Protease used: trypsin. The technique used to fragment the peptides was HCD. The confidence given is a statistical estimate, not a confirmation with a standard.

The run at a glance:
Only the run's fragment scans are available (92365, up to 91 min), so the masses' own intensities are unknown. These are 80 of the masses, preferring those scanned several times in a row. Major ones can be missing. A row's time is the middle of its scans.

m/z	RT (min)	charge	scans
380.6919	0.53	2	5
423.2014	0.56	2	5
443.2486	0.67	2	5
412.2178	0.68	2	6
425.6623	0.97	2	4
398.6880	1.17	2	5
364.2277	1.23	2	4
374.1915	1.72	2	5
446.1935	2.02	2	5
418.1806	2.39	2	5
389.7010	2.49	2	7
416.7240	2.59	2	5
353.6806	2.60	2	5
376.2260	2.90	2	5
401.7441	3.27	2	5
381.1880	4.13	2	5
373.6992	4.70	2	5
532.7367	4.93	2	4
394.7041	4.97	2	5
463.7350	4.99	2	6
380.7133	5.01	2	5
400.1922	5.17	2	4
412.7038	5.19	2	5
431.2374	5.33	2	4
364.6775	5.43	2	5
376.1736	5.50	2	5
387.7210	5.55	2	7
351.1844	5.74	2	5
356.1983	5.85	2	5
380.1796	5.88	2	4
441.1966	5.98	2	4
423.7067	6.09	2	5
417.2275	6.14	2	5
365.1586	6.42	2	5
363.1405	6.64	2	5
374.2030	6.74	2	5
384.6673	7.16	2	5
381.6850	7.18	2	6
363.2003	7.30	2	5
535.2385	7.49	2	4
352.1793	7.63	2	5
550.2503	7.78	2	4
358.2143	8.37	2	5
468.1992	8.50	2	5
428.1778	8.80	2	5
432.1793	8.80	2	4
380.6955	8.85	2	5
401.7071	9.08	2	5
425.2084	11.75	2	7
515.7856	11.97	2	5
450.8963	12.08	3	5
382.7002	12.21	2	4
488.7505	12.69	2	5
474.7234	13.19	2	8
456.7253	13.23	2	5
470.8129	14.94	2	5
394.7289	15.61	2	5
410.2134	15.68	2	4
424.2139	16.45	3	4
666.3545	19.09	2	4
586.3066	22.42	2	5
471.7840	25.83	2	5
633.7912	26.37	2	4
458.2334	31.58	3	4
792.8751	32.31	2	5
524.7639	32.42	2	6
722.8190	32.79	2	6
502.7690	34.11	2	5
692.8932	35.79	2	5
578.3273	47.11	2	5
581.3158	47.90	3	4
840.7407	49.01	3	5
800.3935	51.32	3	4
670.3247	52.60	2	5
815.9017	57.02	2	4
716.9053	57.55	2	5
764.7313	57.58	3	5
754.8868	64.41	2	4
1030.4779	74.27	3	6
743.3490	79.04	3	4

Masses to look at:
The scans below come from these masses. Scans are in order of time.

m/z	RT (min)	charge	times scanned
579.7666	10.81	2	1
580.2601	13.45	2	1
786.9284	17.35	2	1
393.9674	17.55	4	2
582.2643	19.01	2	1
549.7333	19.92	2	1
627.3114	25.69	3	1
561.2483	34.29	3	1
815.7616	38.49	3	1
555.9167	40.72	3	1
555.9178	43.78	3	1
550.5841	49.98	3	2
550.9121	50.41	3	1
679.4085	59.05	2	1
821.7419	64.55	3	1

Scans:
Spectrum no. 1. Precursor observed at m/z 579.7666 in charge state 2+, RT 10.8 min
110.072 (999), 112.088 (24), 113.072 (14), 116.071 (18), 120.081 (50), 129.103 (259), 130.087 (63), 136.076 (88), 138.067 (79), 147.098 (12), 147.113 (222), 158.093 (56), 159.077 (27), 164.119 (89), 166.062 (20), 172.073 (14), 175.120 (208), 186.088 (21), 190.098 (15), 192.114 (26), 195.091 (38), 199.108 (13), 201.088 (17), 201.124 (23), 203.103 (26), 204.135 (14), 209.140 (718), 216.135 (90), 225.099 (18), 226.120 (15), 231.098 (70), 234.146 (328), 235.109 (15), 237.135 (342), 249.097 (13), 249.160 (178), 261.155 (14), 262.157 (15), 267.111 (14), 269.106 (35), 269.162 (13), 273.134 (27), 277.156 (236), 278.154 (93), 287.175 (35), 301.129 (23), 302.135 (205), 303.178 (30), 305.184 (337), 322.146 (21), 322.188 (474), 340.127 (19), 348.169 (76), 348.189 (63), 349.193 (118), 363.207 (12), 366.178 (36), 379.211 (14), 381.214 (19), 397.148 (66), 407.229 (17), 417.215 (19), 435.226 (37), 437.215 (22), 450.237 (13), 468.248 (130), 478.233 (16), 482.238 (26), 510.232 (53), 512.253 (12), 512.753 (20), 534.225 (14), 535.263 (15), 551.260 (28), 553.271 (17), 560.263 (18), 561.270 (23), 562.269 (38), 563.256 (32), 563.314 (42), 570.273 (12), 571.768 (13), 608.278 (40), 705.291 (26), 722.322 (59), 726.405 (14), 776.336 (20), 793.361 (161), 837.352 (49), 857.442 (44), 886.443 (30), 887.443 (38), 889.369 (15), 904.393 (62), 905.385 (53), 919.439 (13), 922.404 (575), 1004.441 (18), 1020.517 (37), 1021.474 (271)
Proposed peptide: HVEANGNDFR
Match confidence: firm
Fragment assignments:
m/z 175.120: y(1) +R
m/z 322.188: y(2) +F
m/z 793.361: y(7)
m/z 922.404: y(8) +E
m/z 1021.474: y(9) +V
m/z 237.135: b(2) +HV
m/z 366.178: b(3) +E
m/z 437.215: b(4) +A
m/z 551.260: b(5) +N
m/z 608.278: b(6) +G
m/z 722.322: b(7) +N
m/z 837.352: b(8) +D
m/z 158.093: y(1)-NH3
m/z 776.336: y(7)-NH3
m/z 904.393: y(8)-H2O
m/z 905.385: y(8)-NH3
m/z 1004.441: y(9)-NH3
m/z 348.169: b(3)-H2O
m/z 705.291: b(7)-NH3
m/z 209.140: a(2)
m/z 172.073: int(NG)
m/z 186.088: int(AN)
m/z 201.088: int(EA)
m/z 110.072: imm(H)
m/z 112.088: imm(R-NH3)
m/z 120.081: imm(F)

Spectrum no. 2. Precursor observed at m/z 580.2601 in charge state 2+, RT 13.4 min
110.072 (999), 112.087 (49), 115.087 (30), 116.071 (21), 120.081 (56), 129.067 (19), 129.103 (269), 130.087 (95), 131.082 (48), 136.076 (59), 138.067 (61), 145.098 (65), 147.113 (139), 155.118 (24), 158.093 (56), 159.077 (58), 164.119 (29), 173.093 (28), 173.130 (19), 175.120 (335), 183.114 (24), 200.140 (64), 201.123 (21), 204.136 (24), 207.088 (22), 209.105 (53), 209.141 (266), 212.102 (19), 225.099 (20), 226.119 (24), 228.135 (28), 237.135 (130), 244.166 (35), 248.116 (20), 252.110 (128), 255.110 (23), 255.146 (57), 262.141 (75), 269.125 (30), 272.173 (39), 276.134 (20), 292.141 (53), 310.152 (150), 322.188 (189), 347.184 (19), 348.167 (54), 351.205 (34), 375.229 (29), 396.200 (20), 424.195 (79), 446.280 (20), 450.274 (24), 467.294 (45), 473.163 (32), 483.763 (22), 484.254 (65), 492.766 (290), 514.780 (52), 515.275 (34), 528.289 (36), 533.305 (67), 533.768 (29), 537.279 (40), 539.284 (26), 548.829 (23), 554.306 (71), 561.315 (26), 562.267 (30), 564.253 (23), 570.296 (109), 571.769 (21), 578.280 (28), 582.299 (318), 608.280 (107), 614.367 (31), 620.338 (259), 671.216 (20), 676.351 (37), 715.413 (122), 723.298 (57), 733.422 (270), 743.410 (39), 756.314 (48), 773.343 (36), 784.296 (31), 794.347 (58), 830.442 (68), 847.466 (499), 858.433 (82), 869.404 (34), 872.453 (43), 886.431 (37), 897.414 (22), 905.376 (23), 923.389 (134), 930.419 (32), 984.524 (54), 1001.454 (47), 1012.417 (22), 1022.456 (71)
Relative to scan 1, the neutral mass is about 0.99 Da heavier. The peaks in common include scan 1's b(2), y(1) and y(2). Moved by the same mass: scan 1's y(7) to 794.347, y(8) to 923.389, y(9) to 1022.456.
Proposed peptide: HVEAN[Deamidated]GNDFR
Match confidence: good
Fragment assignments:
m/z 175.120: y(1) +R
m/z 322.188: y(2) +F
m/z 608.280: y(5) +GND
m/z 794.347: y(7) +AN[Deamidated]
m/z 923.389: y(8) +E
m/z 1022.456: y(9) +V
m/z 237.135: b(2) +HV
m/z 158.093: y(1)-NH3
m/z 905.376: y(8)-H2O
m/z 348.167: b(3)-H2O
m/z 209.141: a(2)
m/z 110.072: imm(H)
m/z 112.087: imm(R-NH3)
m/z 120.081: imm(F)

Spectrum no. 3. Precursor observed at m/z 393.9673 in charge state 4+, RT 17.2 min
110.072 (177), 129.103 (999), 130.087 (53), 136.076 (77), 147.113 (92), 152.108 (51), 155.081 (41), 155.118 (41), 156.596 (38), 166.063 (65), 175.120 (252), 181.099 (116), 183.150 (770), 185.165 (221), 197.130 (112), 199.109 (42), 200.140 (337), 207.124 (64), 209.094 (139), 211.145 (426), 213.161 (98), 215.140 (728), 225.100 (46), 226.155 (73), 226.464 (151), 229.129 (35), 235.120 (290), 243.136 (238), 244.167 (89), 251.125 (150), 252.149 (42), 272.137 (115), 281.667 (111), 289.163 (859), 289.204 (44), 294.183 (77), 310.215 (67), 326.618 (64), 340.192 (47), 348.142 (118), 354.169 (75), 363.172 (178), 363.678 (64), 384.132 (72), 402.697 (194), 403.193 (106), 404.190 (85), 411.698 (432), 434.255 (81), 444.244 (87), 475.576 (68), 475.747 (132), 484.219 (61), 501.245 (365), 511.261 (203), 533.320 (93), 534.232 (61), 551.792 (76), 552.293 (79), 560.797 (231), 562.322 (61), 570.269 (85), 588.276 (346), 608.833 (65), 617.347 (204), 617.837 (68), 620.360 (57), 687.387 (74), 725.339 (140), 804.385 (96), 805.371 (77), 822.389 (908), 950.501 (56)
Proposed peptide: LEPLVAKPHSPDNR
Match confidence: firm
Fragment assignments:
m/z 175.120: y(1) +R
m/z 289.163: y(2) +N
m/z 404.190: y(3) +D
m/z 501.245: y(4) +P
m/z 251.125: y(4)^2+
m/z 588.276: y(5) +S
m/z 725.339: y(6) +H
m/z 363.172: y(6)^2+
m/z 822.389: y(7) +P
m/z 411.698: y(7)^2+
m/z 475.747: y(8)^2+ +K
m/z 511.261: y(9)^2+ +A
m/z 560.797: y(10)^2+ +V
m/z 617.347: y(11)^2+ +L
m/z 444.244: y(12)^3+ +P
m/z 243.136: b(2) +LE
m/z 340.192: b(3) +P
m/z 272.137: y(2)-NH3
m/z 484.219: y(4)-NH3
m/z 570.269: y(5)-H2O
m/z 354.169: y(6)-H2O^2+
m/z 804.385: y(7)-H2O
m/z 805.371: y(7)-NH3
m/z 402.697: y(7)-H2O^2+
m/z 551.792: y(10)-H2O^2+
m/z 608.833: y(11)-NH3^2+
m/z 215.140: a(2)
m/z 183.150: int(PL-CO)
m/z 185.165: int(LV-CO)
m/z 200.140: int(AK)
m/z 207.124: int(PH-CO)
m/z 211.145: int(PL)
m/z 213.161: int(LV)
m/z 225.100: int(HS)
m/z 226.155: int(KP)
m/z 235.120: int(PH)
m/z 310.215: int(PLV)
m/z 434.255: int(AKPH)
m/z 534.232: int(PHSPD)
m/z 110.072: imm(H)
m/z 552.293: y(10)-H2O^2+ 13C

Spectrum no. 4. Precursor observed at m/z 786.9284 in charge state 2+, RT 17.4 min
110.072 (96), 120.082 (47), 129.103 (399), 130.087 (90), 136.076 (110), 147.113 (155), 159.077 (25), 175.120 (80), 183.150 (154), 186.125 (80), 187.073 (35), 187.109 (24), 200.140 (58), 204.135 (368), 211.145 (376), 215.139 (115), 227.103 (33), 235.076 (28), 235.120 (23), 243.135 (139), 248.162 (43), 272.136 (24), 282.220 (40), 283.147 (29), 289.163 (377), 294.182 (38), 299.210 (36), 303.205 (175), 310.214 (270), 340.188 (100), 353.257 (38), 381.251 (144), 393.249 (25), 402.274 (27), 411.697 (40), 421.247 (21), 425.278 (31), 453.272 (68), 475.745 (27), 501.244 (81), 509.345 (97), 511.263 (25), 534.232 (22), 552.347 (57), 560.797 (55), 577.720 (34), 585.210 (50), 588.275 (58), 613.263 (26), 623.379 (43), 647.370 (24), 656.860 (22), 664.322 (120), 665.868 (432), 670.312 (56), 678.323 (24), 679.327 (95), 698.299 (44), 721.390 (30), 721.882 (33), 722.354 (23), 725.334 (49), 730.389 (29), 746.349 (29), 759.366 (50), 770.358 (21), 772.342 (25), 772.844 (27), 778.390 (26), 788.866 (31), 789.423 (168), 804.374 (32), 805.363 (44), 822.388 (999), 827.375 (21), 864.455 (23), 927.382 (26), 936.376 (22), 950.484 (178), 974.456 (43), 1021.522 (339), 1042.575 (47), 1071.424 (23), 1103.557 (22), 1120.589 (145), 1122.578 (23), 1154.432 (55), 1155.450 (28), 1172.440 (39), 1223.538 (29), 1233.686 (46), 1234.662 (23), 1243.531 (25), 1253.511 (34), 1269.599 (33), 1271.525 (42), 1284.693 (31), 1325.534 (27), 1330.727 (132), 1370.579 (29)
Same neutral mass as scan 3, in a different charge state and at about the same time. Recurring here: scan 3's y(4), y(5), y(6), y(7), y(7)^2+, y(8)^2+, y(9)^2+ and y(10)^2+.
Proposed peptide: LEPLVAKPHSPDNR
Match confidence: firm
Fragment assignments:
m/z 175.120: y(1) +R
m/z 289.163: y(2) +N
m/z 501.244: y(4) +PD
m/z 588.275: y(5) +S
m/z 725.334: y(6) +H
m/z 822.388: y(7) +P
m/z 411.697: y(7)^2+
m/z 950.484: y(8) +K
m/z 475.745: y(8)^2+
m/z 1021.522: y(9) +A
m/z 511.263: y(9)^2+
m/z 1120.589: y(10) +V
m/z 560.797: y(10)^2+
m/z 1330.727: y(12) +PL
m/z 665.868: y(12)^2+
m/z 730.389: y(13)^2+ +E
m/z 243.135: b(2) +LE
m/z 340.188: b(3) +P
m/z 453.272: b(4) +L
m/z 552.347: b(5) +V
m/z 623.379: b(6) +A
m/z 1284.693: b(12)
m/z 272.136: y(2)-NH3
m/z 804.374: y(7)-H2O
m/z 805.363: y(7)-NH3
m/z 1103.557: y(10)-NH3
m/z 656.860: y(12)-H2O^2+
m/z 721.390: y(13)-H2O^2+
m/z 721.882: y(13)-NH3^2+
m/z 215.139: a(2)
m/z 425.278: a(4)
m/z 183.150: int(PL-CO)
m/z 200.140: int(AK)
m/z 211.145: int(PL)
m/z 227.103: int(EP)
m/z 235.120: int(PH)
m/z 299.210: int(VAK)
m/z 310.214: int(PLV)
m/z 381.251: int(PLVA)
m/z 509.345: int(PLVAK)
m/z 534.232: int(PHSPD)
m/z 110.072: imm(H)

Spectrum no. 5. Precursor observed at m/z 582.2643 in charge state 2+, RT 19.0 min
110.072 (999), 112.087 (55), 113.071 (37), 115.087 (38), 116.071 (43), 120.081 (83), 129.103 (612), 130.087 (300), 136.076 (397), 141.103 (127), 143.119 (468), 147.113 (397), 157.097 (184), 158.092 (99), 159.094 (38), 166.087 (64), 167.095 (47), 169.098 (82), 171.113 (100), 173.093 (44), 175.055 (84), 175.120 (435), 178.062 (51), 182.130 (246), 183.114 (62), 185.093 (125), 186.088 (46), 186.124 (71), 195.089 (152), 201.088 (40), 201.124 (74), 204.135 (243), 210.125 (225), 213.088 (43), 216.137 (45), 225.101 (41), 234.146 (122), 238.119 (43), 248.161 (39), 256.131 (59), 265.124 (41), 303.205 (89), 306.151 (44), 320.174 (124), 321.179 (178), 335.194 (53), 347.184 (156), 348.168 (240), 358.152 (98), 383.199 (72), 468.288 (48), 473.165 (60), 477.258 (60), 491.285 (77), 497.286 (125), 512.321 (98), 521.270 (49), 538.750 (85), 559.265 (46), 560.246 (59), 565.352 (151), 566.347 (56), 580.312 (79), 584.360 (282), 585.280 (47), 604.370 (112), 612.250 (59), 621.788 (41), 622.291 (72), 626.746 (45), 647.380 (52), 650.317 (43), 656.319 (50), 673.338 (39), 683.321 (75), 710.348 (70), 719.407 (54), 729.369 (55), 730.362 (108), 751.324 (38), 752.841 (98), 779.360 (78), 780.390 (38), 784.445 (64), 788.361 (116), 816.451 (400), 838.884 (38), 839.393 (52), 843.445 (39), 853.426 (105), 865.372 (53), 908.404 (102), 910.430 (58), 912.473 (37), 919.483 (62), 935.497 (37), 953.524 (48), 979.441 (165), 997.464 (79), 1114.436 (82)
Proposed peptide: SPAEEEWSTK
Match confidence: firm
Fragment assignments:
m/z 147.113: y(1) +K
m/z 248.161: y(2) +T
m/z 335.194: y(3) +S
m/z 521.270: y(4) +W
m/z 650.317: y(5) +E
m/z 779.360: y(6) +E
m/z 908.404: y(7) +E
m/z 979.441: y(8) +A
m/z 538.750: y(9)^2+ +P
m/z 185.093: b(2) +SP
m/z 256.131: b(3) +A
m/z 129.103: y(1)-H2O
m/z 130.087: y(1)-NH3
m/z 238.119: b(3)-H2O
m/z 157.097: a(2)
m/z 159.094: imm(W)

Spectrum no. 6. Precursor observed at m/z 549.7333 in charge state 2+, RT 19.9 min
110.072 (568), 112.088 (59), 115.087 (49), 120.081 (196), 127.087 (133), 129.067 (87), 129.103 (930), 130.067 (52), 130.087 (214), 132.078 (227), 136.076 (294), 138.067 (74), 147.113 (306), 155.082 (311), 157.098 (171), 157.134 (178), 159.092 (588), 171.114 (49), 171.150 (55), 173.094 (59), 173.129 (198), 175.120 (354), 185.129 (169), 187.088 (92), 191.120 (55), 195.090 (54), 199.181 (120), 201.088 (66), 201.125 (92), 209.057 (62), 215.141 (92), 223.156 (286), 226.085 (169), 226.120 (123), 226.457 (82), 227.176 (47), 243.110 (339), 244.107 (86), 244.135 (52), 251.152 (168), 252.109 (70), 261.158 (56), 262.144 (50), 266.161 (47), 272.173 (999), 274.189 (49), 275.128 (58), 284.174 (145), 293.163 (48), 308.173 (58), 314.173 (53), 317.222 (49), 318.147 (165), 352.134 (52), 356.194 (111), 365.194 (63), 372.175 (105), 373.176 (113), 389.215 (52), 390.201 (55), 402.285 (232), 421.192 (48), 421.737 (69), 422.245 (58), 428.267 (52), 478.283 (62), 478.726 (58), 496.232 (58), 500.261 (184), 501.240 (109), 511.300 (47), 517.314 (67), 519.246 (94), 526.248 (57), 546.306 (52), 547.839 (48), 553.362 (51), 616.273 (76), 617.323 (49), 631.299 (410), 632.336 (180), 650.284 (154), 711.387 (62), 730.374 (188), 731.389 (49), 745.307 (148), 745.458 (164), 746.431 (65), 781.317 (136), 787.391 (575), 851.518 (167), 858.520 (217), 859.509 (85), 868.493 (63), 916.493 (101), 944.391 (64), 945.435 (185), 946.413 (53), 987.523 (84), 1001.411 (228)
Proposed peptide: PGYMMEQDK
Match confidence: firm
Fragment assignments:
m/z 147.113: y(1) +K
m/z 262.144: y(2) +D
m/z 390.201: y(3) +Q
m/z 519.246: y(4) +E
m/z 650.284: y(5) +M
m/z 781.317: y(6) +M
m/z 944.391: y(7) +Y
m/z 1001.411: y(8) +G
m/z 155.082: b(2) +PG
m/z 318.147: b(3) +Y
m/z 129.103: y(1)-H2O
m/z 130.087: y(1)-NH3
m/z 244.135: y(2)-H2O
m/z 373.176: y(3)-NH3
m/z 501.240: y(4)-H2O
m/z 127.087: a(2)
m/z 136.076: imm(Y)

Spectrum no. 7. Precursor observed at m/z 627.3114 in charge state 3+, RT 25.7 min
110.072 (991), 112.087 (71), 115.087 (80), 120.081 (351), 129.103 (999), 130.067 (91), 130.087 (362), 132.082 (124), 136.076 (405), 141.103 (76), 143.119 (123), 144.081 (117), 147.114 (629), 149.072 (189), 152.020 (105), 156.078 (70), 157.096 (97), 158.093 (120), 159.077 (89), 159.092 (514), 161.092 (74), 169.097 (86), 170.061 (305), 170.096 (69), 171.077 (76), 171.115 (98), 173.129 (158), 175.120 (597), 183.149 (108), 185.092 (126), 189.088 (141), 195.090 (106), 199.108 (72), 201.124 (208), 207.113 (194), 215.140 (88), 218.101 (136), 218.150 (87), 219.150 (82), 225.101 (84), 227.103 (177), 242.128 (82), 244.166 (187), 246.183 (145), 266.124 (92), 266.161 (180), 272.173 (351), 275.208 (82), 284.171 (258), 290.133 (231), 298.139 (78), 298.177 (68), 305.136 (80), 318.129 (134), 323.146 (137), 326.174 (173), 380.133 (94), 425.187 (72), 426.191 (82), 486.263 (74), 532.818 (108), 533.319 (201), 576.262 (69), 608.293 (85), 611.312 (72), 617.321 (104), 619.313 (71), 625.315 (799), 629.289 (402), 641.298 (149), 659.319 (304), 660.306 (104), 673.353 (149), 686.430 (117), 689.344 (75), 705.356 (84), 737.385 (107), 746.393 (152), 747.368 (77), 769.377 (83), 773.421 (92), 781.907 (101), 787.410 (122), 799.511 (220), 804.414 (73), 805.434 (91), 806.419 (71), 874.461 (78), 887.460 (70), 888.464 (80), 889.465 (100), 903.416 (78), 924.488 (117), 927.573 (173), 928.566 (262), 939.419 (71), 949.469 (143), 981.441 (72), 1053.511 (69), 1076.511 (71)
Proposed peptide: WMAPEVIEHKPYDHK
Match confidence: firm
Fragment assignments:
m/z 147.114: y(1) +K
m/z 284.171: y(2) +H
m/z 659.319: y(5) +PYD
m/z 787.410: y(6) +K
m/z 1053.511: y(8) +EH
m/z 746.393: y(12)^2+
m/z 781.907: y(13)^2+ +A
m/z 318.129: b(2) +WM
m/z 611.312: b(10)^2+
m/z 129.103: y(1)-H2O
m/z 130.087: y(1)-NH3
m/z 266.161: y(2)-H2O
m/z 689.344: y(11)-NH3^2+
m/z 737.385: y(12)-H2O^2+
m/z 290.133: a(2)
m/z 298.139: int(APE)
m/z 326.174: int(PEV)
m/z 705.356: int(PEVIEH)
m/z 110.072: imm(H)
m/z 136.076: imm(Y)
m/z 159.092: imm(W)

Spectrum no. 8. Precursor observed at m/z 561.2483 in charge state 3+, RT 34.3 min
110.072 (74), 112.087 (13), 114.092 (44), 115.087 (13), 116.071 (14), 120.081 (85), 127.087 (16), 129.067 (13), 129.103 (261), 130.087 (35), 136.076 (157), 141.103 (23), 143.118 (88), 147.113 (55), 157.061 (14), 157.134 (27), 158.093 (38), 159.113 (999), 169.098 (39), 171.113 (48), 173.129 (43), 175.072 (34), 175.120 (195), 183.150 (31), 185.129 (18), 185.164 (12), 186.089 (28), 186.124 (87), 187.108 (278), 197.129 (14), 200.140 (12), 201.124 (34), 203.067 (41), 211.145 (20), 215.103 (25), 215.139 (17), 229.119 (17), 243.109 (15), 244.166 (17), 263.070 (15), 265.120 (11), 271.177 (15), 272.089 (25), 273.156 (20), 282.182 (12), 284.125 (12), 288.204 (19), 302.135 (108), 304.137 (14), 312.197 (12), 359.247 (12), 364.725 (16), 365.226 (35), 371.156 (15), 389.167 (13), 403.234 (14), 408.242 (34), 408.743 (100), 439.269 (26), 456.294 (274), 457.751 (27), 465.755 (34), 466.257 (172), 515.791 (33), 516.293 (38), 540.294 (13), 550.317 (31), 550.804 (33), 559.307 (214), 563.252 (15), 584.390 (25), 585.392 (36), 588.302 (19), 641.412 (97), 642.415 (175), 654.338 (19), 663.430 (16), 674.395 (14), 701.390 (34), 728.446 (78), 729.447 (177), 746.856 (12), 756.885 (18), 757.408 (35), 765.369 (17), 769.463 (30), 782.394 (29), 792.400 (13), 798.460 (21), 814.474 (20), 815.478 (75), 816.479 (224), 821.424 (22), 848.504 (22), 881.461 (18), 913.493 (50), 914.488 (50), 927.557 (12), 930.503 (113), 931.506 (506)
Proposed peptide: M[Oxidation]DYM[Oxidation]DLVQNHIDR
Match confidence: good
Fragment assignments:
m/z 175.120: y(1) +R
m/z 403.234: y(3) +ID
m/z 540.294: y(4) +H
m/z 654.338: y(5) +N
m/z 782.394: y(6) +Q
m/z 881.461: y(7) +V
m/z 263.070: b(2) +M[Oxidation]D
m/z 158.093: y(1)-NH3
m/z 765.369: y(6)-NH3
m/z 110.072: imm(H)
m/z 112.087: imm(R-NH3)
m/z 136.076: imm(Y)

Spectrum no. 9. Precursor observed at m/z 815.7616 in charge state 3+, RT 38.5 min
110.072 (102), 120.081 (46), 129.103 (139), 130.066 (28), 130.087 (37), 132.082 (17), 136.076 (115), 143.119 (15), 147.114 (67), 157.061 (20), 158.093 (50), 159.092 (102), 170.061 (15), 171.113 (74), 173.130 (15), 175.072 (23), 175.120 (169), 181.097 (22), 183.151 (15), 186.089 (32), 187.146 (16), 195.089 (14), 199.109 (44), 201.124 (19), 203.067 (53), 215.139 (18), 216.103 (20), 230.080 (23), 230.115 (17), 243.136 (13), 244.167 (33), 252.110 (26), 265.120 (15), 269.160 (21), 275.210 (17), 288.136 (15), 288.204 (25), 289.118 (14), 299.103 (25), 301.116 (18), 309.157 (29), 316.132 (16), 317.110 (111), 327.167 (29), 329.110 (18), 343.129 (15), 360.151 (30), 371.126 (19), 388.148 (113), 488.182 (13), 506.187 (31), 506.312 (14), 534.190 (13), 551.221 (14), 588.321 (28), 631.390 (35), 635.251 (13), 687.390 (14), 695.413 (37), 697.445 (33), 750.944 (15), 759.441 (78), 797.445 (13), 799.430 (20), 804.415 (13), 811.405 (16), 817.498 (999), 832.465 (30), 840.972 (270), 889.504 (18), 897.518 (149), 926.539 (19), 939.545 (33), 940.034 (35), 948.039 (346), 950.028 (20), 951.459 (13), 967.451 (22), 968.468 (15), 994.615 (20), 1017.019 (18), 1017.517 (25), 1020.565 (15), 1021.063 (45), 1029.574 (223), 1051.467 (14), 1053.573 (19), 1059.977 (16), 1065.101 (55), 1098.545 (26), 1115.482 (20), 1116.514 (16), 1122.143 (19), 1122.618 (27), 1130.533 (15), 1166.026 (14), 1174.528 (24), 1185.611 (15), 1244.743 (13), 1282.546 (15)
Proposed peptide: SDNAYTIYQQHLASRPVNVLR
Match confidence: firm
Fragment assignments:
m/z 175.120: y(1) +R
m/z 288.204: y(2) +L
m/z 697.445: y(6)
m/z 506.312: y(9)^2+ +ASR
m/z 631.390: y(11)^2+ +HL
m/z 695.413: y(12)^2+ +Q
m/z 759.441: y(13)^2+ +Q
m/z 840.972: y(14)^2+ +Y
m/z 897.518: y(15)^2+ +I
m/z 948.039: y(16)^2+ +T
m/z 1029.574: y(17)^2+ +Y
m/z 1065.101: y(18)^2+ +A
m/z 203.067: b(2) +SD
m/z 317.110: b(3) +N
m/z 388.148: b(4) +A
m/z 551.221: b(5) +Y
m/z 158.093: y(1)-NH3
m/z 1244.743: y(11)-NH3
m/z 832.465: y(14)-NH3^2+
m/z 1020.565: y(17)-H2O^2+
m/z 1021.063: y(17)-NH3^2+
m/z 299.103: b(3)-H2O
m/z 371.126: b(4)-NH3
m/z 534.190: b(5)-NH3
m/z 175.072: a(2)
m/z 289.118: a(3)
m/z 360.151: a(4)
m/z 186.089: int(NA)
m/z 187.146: int(TI-CO)
m/z 215.139: int(TI)
m/z 230.080: int(DN)
m/z 265.120: int(YT)
m/z 301.116: int(DNA)
m/z 110.072: imm(H)
m/z 136.076: imm(Y)

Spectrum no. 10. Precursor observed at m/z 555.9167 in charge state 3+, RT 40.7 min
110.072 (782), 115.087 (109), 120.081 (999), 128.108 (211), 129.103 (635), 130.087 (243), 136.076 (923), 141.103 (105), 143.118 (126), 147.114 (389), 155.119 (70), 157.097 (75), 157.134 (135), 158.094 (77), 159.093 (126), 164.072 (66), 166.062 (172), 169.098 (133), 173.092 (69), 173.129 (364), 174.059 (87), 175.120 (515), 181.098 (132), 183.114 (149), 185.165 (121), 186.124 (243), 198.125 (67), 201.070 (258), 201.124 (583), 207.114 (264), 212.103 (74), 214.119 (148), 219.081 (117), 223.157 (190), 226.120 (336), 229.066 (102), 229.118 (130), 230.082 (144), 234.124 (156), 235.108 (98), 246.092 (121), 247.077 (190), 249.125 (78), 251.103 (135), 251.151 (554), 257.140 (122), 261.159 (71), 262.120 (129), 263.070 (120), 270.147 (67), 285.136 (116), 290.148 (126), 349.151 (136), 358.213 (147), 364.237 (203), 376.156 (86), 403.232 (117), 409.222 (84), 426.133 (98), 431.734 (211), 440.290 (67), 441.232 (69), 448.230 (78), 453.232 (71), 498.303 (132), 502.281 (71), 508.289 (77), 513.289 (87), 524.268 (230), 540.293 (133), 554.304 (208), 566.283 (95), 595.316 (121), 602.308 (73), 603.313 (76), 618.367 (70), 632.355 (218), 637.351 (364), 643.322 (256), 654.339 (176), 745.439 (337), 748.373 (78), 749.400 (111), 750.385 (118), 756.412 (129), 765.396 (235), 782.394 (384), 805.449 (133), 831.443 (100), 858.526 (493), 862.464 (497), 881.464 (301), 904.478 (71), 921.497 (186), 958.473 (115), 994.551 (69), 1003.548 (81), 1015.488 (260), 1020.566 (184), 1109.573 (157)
Relative to scan 8, this peptide measures about 15.99 Da lighter. The peaks in common include that scan's b(2), y(1), y(3), y(4), y(5), y(6) and y(7).
Proposed peptide: M[Oxidation]DYMDLVQNHIDR
Match confidence: fair
Could also be: MDYM[Oxidation]DLVQNHIDR (speculative)
Fragment assignments (best match):
m/z 175.120: y(1) +R
m/z 290.148: y(2) +D
m/z 403.232: y(3) +I
m/z 540.293: y(4) +H
m/z 654.339: y(5) +N
m/z 782.394: y(6) +Q
m/z 881.464: y(7) +V
m/z 441.232: y(7)^2+
m/z 994.551: y(8) +L
m/z 1109.573: y(9) +D
m/z 263.070: b(2) +M[Oxidation]D
m/z 426.133: b(3) +Y
m/z 158.094: y(1)-NH3
m/z 110.072: imm(H)
m/z 136.076: imm(Y)

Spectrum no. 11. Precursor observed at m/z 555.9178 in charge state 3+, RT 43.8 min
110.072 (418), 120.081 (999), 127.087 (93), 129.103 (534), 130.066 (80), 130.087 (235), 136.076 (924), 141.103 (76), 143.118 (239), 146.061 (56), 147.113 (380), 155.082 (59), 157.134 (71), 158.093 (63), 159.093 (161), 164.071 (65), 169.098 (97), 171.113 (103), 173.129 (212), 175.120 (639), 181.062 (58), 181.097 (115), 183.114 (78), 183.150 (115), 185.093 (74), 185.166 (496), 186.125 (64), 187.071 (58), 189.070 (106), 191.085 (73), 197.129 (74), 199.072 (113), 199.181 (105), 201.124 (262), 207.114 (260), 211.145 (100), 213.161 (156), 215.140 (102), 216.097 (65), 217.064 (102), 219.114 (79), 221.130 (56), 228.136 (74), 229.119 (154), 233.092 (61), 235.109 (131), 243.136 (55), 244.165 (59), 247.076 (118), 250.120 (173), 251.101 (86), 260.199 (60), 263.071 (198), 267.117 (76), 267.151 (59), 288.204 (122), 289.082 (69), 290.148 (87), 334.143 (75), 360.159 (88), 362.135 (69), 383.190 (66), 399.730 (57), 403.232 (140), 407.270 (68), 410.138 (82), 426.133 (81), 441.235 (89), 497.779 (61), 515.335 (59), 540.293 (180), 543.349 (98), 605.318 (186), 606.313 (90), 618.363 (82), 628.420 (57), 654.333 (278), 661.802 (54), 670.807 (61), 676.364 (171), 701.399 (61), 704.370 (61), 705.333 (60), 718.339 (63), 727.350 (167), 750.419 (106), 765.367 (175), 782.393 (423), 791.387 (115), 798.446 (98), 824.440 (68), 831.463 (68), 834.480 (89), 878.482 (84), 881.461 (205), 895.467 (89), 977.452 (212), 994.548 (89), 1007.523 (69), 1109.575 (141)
Against scan 8, this peptide measures about 15.99 Da lighter. The peaks in common include scan 8's b(2), y(1), y(3), y(4), y(5), y(6) and y(7).
Proposed peptide: M[Oxidation]DYMDLVQNHIDR
Match confidence: fair
Could also be: MDYM[Oxidation]DLVQNHIDR (speculative)
Fragment assignments (best match):
m/z 175.120: y(1) +R
m/z 290.148: y(2) +D
m/z 403.232: y(3) +I
m/z 540.293: y(4) +H
m/z 654.333: y(5) +N
m/z 782.393: y(6) +Q
m/z 881.461: y(7) +V
m/z 441.235: y(7)^2+
m/z 994.548: y(8) +L
m/z 497.779: y(8)^2+
m/z 1109.575: y(9) +D
m/z 263.071: b(2) +M[Oxidation]D
m/z 426.133: b(3) +Y
m/z 158.093: y(1)-NH3
m/z 765.367: y(6)-NH3
m/z 383.190: y(6)-NH3^2+
m/z 199.072: b(2)-CH4SO
m/z 362.135: b(3)-CH4SO
m/z 360.159: int(MDL)
m/z 410.138: int(DYM)
m/z 110.072: imm(H)
m/z 136.076: imm(Y)

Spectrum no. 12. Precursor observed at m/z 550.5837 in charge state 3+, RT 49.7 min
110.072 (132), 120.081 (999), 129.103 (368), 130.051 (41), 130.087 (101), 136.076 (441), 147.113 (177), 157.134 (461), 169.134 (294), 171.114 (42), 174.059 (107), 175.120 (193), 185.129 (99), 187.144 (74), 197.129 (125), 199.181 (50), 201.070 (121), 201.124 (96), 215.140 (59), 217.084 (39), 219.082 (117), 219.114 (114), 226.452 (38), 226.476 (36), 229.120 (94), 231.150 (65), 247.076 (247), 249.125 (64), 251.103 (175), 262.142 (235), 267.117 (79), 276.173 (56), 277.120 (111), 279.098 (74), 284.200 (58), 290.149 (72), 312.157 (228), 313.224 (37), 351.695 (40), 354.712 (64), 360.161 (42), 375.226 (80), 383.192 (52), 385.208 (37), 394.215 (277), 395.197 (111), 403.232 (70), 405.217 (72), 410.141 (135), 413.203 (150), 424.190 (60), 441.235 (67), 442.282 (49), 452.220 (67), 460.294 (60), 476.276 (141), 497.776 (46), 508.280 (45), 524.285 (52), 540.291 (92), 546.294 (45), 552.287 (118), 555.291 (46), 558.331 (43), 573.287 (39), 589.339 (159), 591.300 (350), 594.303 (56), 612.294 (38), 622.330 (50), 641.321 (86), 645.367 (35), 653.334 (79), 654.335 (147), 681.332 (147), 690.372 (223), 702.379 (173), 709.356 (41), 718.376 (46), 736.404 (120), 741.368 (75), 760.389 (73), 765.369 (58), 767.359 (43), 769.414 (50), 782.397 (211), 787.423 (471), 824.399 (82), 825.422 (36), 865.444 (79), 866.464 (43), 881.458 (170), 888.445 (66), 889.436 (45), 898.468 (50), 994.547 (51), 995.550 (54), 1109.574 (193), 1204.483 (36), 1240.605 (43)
Relative to scan 8, this peptide measures about 31.99 Da lighter. The peaks in common include scan 8's y(1), y(3), y(4), y(5), y(6) and y(7).
Proposed peptide: MDYMDLVQNHIDR
Match confidence: firm
Fragment assignments:
m/z 175.120: y(1) +R
m/z 290.149: y(2) +D
m/z 403.232: y(3) +I
m/z 540.291: y(4) +H
m/z 654.335: y(5) +N
m/z 782.397: y(6) +Q
m/z 881.458: y(7) +V
m/z 441.235: y(7)^2+
m/z 994.547: y(8) +L
m/z 497.776: y(8)^2+
m/z 1109.574: y(9) +D
m/z 555.291: y(9)^2+
m/z 1240.605: y(10) +M
m/z 247.076: b(2) +MD
m/z 410.141: b(3) +Y
m/z 765.369: y(6)-NH3
m/z 383.192: y(6)-NH3^2+
m/z 612.294: y(10)-NH3^2+
m/z 219.082: a(2)
m/z 360.161: int(MDL)
m/z 110.072: imm(H)
m/z 136.076: imm(Y)
m/z 995.550: y(8) 13C
Likely interfering peptide: ATNTLTLIDSGIGM[Oxidation]TK, charge 3, m/z 551.29; its peaks: y(1) 147.113, y(3) 395.197, y(4) 452.220, y(6) 622.330, y(7) 709.356

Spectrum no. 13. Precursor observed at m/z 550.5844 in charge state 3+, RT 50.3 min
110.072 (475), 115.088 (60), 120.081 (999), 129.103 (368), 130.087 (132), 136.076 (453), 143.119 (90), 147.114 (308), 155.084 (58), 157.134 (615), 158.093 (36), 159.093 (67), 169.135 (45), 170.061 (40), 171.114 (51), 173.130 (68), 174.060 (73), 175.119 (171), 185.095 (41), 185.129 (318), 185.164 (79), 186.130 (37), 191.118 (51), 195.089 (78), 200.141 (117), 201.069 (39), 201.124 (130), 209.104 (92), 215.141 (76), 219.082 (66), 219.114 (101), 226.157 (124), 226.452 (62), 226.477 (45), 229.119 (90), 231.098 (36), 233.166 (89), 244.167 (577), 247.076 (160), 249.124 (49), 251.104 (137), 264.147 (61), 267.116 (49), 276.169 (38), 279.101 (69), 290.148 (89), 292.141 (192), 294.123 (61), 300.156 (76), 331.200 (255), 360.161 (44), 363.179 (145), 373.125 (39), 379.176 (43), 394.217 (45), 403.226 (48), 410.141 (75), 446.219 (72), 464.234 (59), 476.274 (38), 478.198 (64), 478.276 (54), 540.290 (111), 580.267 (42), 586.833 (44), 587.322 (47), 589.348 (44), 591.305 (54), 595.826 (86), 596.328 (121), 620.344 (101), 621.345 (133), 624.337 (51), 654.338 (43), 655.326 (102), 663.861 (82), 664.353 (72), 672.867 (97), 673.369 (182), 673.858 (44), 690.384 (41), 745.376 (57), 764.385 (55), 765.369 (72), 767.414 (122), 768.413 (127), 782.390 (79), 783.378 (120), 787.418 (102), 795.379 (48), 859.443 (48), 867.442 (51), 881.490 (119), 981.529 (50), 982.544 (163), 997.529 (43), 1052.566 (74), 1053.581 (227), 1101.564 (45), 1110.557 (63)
The same precursor as scan 12. The peaks in common include scan 12's b(2), b(3), y(1), y(2), y(3), y(4), y(5) and y(6).
Proposed peptide: MDYMDLVQNHIDR
Match confidence: firm
Fragment assignments:
m/z 175.119: y(1) +R
m/z 290.148: y(2) +D
m/z 403.226: y(3) +I
m/z 540.290: y(4) +H
m/z 654.338: y(5) +N
m/z 782.390: y(6) +Q
m/z 247.076: b(2) +MD
m/z 410.141: b(3) +Y
m/z 158.093: y(1)-NH3
m/z 764.385: y(6)-H2O
m/z 765.369: y(6)-NH3
m/z 219.082: a(2)
m/z 110.072: imm(H)
m/z 136.076: imm(Y)

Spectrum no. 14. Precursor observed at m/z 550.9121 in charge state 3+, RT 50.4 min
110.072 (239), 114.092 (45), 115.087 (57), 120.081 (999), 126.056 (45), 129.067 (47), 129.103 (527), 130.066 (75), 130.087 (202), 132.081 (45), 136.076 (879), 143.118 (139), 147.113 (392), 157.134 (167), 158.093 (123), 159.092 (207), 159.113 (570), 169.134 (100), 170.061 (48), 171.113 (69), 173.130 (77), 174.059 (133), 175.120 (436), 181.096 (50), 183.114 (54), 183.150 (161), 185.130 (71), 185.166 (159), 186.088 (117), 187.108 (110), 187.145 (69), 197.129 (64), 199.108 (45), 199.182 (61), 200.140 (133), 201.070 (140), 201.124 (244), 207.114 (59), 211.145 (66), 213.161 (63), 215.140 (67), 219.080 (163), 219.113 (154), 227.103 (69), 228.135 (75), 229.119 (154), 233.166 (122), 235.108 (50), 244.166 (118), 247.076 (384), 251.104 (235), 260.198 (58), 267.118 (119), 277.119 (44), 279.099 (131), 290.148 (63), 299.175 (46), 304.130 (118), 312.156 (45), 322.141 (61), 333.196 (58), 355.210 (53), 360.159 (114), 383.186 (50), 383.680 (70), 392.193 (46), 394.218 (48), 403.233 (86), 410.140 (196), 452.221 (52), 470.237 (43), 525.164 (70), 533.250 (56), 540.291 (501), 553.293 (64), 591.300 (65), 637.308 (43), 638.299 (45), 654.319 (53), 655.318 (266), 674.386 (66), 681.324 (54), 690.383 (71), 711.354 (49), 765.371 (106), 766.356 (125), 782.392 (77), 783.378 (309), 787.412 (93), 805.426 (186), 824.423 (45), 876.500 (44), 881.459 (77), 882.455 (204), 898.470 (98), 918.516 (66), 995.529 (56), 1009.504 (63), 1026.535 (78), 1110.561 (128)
Against scan 13, the neutral mass is about 0.98 Da heavier. Shared peaks include scan 13's b(2), b(3), y(1), y(2), y(3) and y(4). Shifted by that mass: that scan's y(5) to 655.318, y(6) to 783.378.
Proposed peptide: MDYMDLVQN[Deamidated]HIDR
Match confidence: firm
Fragment assignments:
m/z 175.120: y(1) +R
m/z 290.148: y(2) +D
m/z 403.233: y(3) +I
m/z 540.291: y(4) +H
m/z 655.318: y(5) +N[Deamidated]
m/z 783.378: y(6) +Q
m/z 392.193: y(6)^2+
m/z 882.455: y(7) +V
m/z 995.529: y(8) +L
m/z 1110.561: y(9) +D
m/z 247.076: b(2) +MD
m/z 410.140: b(3) +Y
m/z 158.093: y(1)-NH3
m/z 637.308: y(5)-H2O
m/z 765.371: y(6)-H2O
m/z 766.356: y(6)-NH3
m/z 383.186: y(6)-H2O^2+
m/z 383.680: y(6)-NH3^2+
m/z 219.080: a(2)
m/z 360.159: int(MDL)
m/z 525.164: int(DYMD)
m/z 110.072: imm(H)
m/z 136.076: imm(Y)

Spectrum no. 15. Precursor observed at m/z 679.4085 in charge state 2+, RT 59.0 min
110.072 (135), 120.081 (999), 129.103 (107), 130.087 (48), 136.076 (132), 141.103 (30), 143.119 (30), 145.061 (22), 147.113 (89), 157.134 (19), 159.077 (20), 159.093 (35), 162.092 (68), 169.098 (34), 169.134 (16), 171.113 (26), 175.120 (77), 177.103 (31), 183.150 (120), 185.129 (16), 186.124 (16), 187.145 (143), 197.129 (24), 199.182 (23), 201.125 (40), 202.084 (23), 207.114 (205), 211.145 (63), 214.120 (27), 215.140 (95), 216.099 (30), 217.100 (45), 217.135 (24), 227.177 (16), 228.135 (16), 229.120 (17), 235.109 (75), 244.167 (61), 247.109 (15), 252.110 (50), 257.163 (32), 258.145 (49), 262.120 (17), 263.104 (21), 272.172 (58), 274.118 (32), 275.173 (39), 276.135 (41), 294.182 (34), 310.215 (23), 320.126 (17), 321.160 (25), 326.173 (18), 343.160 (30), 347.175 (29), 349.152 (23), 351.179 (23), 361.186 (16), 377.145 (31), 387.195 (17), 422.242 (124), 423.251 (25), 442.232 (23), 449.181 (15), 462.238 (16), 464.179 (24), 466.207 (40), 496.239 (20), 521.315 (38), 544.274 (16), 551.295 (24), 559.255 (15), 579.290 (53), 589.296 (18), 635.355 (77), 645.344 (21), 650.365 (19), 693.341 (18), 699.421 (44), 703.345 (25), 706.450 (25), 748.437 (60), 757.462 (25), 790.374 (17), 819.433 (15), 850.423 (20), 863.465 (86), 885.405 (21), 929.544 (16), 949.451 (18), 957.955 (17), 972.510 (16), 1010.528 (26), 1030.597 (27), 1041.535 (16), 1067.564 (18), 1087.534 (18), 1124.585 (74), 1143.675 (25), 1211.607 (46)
Proposed peptide: TILTATPIVGFPK
Match confidence: firm
Fragment assignments:
m/z 147.113: y(1) +K
m/z 244.167: y(2) +P
m/z 757.462: y(7)
m/z 929.544: y(9) +AT
m/z 1030.597: y(10) +T
m/z 1143.675: y(11) +L
m/z 215.140: b(2) +TI
m/z 129.103: y(1)-H2O
m/z 130.087: y(1)-NH3
m/z 197.129: b(2)-H2O
m/z 310.215: b(3)-H2O
m/z 187.145: a(2)
m/z 120.081: imm(F)
Likely interfering peptide: FSGGFDINVFQK, charge 2, m/z 679.84; its peaks: b(2) 235.109, y(2) 275.173, b(4) 349.152, y(3) 422.242, y(5) 635.355, y(6) 748.437, y(7) 863.465, y(8) 1010.528, y(10) 1124.585, y(11) 1211.607

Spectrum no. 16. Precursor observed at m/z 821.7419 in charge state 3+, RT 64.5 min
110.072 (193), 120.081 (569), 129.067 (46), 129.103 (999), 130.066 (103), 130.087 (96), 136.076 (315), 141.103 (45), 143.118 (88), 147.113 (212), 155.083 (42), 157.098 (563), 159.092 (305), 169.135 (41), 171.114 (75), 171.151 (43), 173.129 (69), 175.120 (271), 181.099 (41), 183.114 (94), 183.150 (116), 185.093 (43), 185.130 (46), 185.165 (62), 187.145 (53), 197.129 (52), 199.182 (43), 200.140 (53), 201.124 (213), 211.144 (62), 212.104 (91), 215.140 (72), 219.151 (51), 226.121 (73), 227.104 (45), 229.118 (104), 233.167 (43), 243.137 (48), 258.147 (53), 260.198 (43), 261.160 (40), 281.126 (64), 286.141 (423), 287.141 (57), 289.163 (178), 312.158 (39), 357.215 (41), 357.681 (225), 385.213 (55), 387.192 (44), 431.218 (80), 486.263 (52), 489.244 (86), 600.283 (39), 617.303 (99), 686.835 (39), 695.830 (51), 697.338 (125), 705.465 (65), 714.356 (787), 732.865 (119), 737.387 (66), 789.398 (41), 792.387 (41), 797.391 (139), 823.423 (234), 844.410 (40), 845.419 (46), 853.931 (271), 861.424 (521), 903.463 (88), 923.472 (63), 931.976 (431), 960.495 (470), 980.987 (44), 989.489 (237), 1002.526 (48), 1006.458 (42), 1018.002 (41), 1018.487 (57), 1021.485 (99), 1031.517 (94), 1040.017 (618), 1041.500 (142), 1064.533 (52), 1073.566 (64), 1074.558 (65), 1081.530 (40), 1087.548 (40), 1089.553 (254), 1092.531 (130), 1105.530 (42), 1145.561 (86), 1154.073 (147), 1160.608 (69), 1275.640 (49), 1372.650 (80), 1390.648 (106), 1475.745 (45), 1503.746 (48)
Proposed peptide: GVEVTDGVIEAPNSIVFPQAENR with a sodium ion in place of a proton (+21.982 Da) (unlocalised)
Match confidence: good
Fragment assignments:
m/z 175.120: y(1) +R
m/z 289.163: y(2) +N
m/z 489.244: y(4) +AE
m/z 617.303: y(5) +Q
m/z 714.356: y(6) +P
m/z 357.681: y(6)^2+
m/z 861.424: y(7) +F
m/z 431.218: y(7)^2+
m/z 960.495: y(8) +V
m/z 1160.608: y(10) +SI
m/z 797.391: y(14)^2+
m/z 853.931: y(15)^2+ +I
m/z 903.463: y(16)^2+ +V
m/z 931.976: y(17)^2+ +G
m/z 989.489: y(18)^2+ +D
m/z 1040.017: y(19)^2+ +T
m/z 1089.553: y(20)^2+ +V
m/z 1154.073: y(21)^2+ +E
m/z 157.098: b(2) +GV
m/z 286.141: b(3) +E
m/z 385.213: b(4) +V
m/z 486.263: b(5) +T
m/z 1021.485: b(10)
m/z 1092.531: b(11) +A
m/z 1390.648: b(14) +PNS
m/z 1503.746: b(15) +I
m/z 600.283: y(5)-NH3
m/z 697.338: y(6)-NH3
m/z 845.419: y(15)-NH3^2+
m/z 923.472: y(17)-NH3^2+
m/z 980.987: y(18)-NH3^2+
m/z 1145.561: y(21)-NH3^2+
m/z 1372.650: b(14)-H2O
m/z 129.103: a(2)
m/z 258.147: a(3)
m/z 357.215: a(4)
m/z 1064.533: a(11)
m/z 1475.745: a(15)
m/z 173.129: int(VT-CO)
m/z 183.114: int(VT-H2O)
m/z 201.124: int(VT)
m/z 212.104: int(PN)
m/z 226.121: int(PQ)
m/z 229.118: int(VE)
m/z 120.081: imm(F)

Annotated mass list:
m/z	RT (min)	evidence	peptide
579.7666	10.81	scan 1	HVEANGNDFR
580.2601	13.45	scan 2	HVEAN[Deamidated]GNDFR
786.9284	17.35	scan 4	LEPLVAKPHSPDNR
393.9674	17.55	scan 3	LEPLVAKPHSPDNR
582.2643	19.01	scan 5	SPAEEEWSTK
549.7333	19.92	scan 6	PGYMMEQDK
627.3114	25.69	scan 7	WMAPEVIEHKPYDHK
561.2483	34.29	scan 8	M[Oxidation]DYM[Oxidation]DLVQNHIDR
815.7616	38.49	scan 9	SDNAYTIYQQHLASRPVNVLR
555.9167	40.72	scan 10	M[Oxidation]DYMDLVQNHIDR (site uncertain)
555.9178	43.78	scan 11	M[Oxidation]DYMDLVQNHIDR (site uncertain)
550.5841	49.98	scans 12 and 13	MDYMDLVQNHIDR
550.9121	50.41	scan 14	MDYMDLVQN[Deamidated]HIDR
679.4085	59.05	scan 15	TILTATPIVGFPK
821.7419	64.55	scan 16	GVEVTDGVIEAPNSIVFPQAENR with a sodium ion in place of a proton (+21.982 Da) (unlocalised)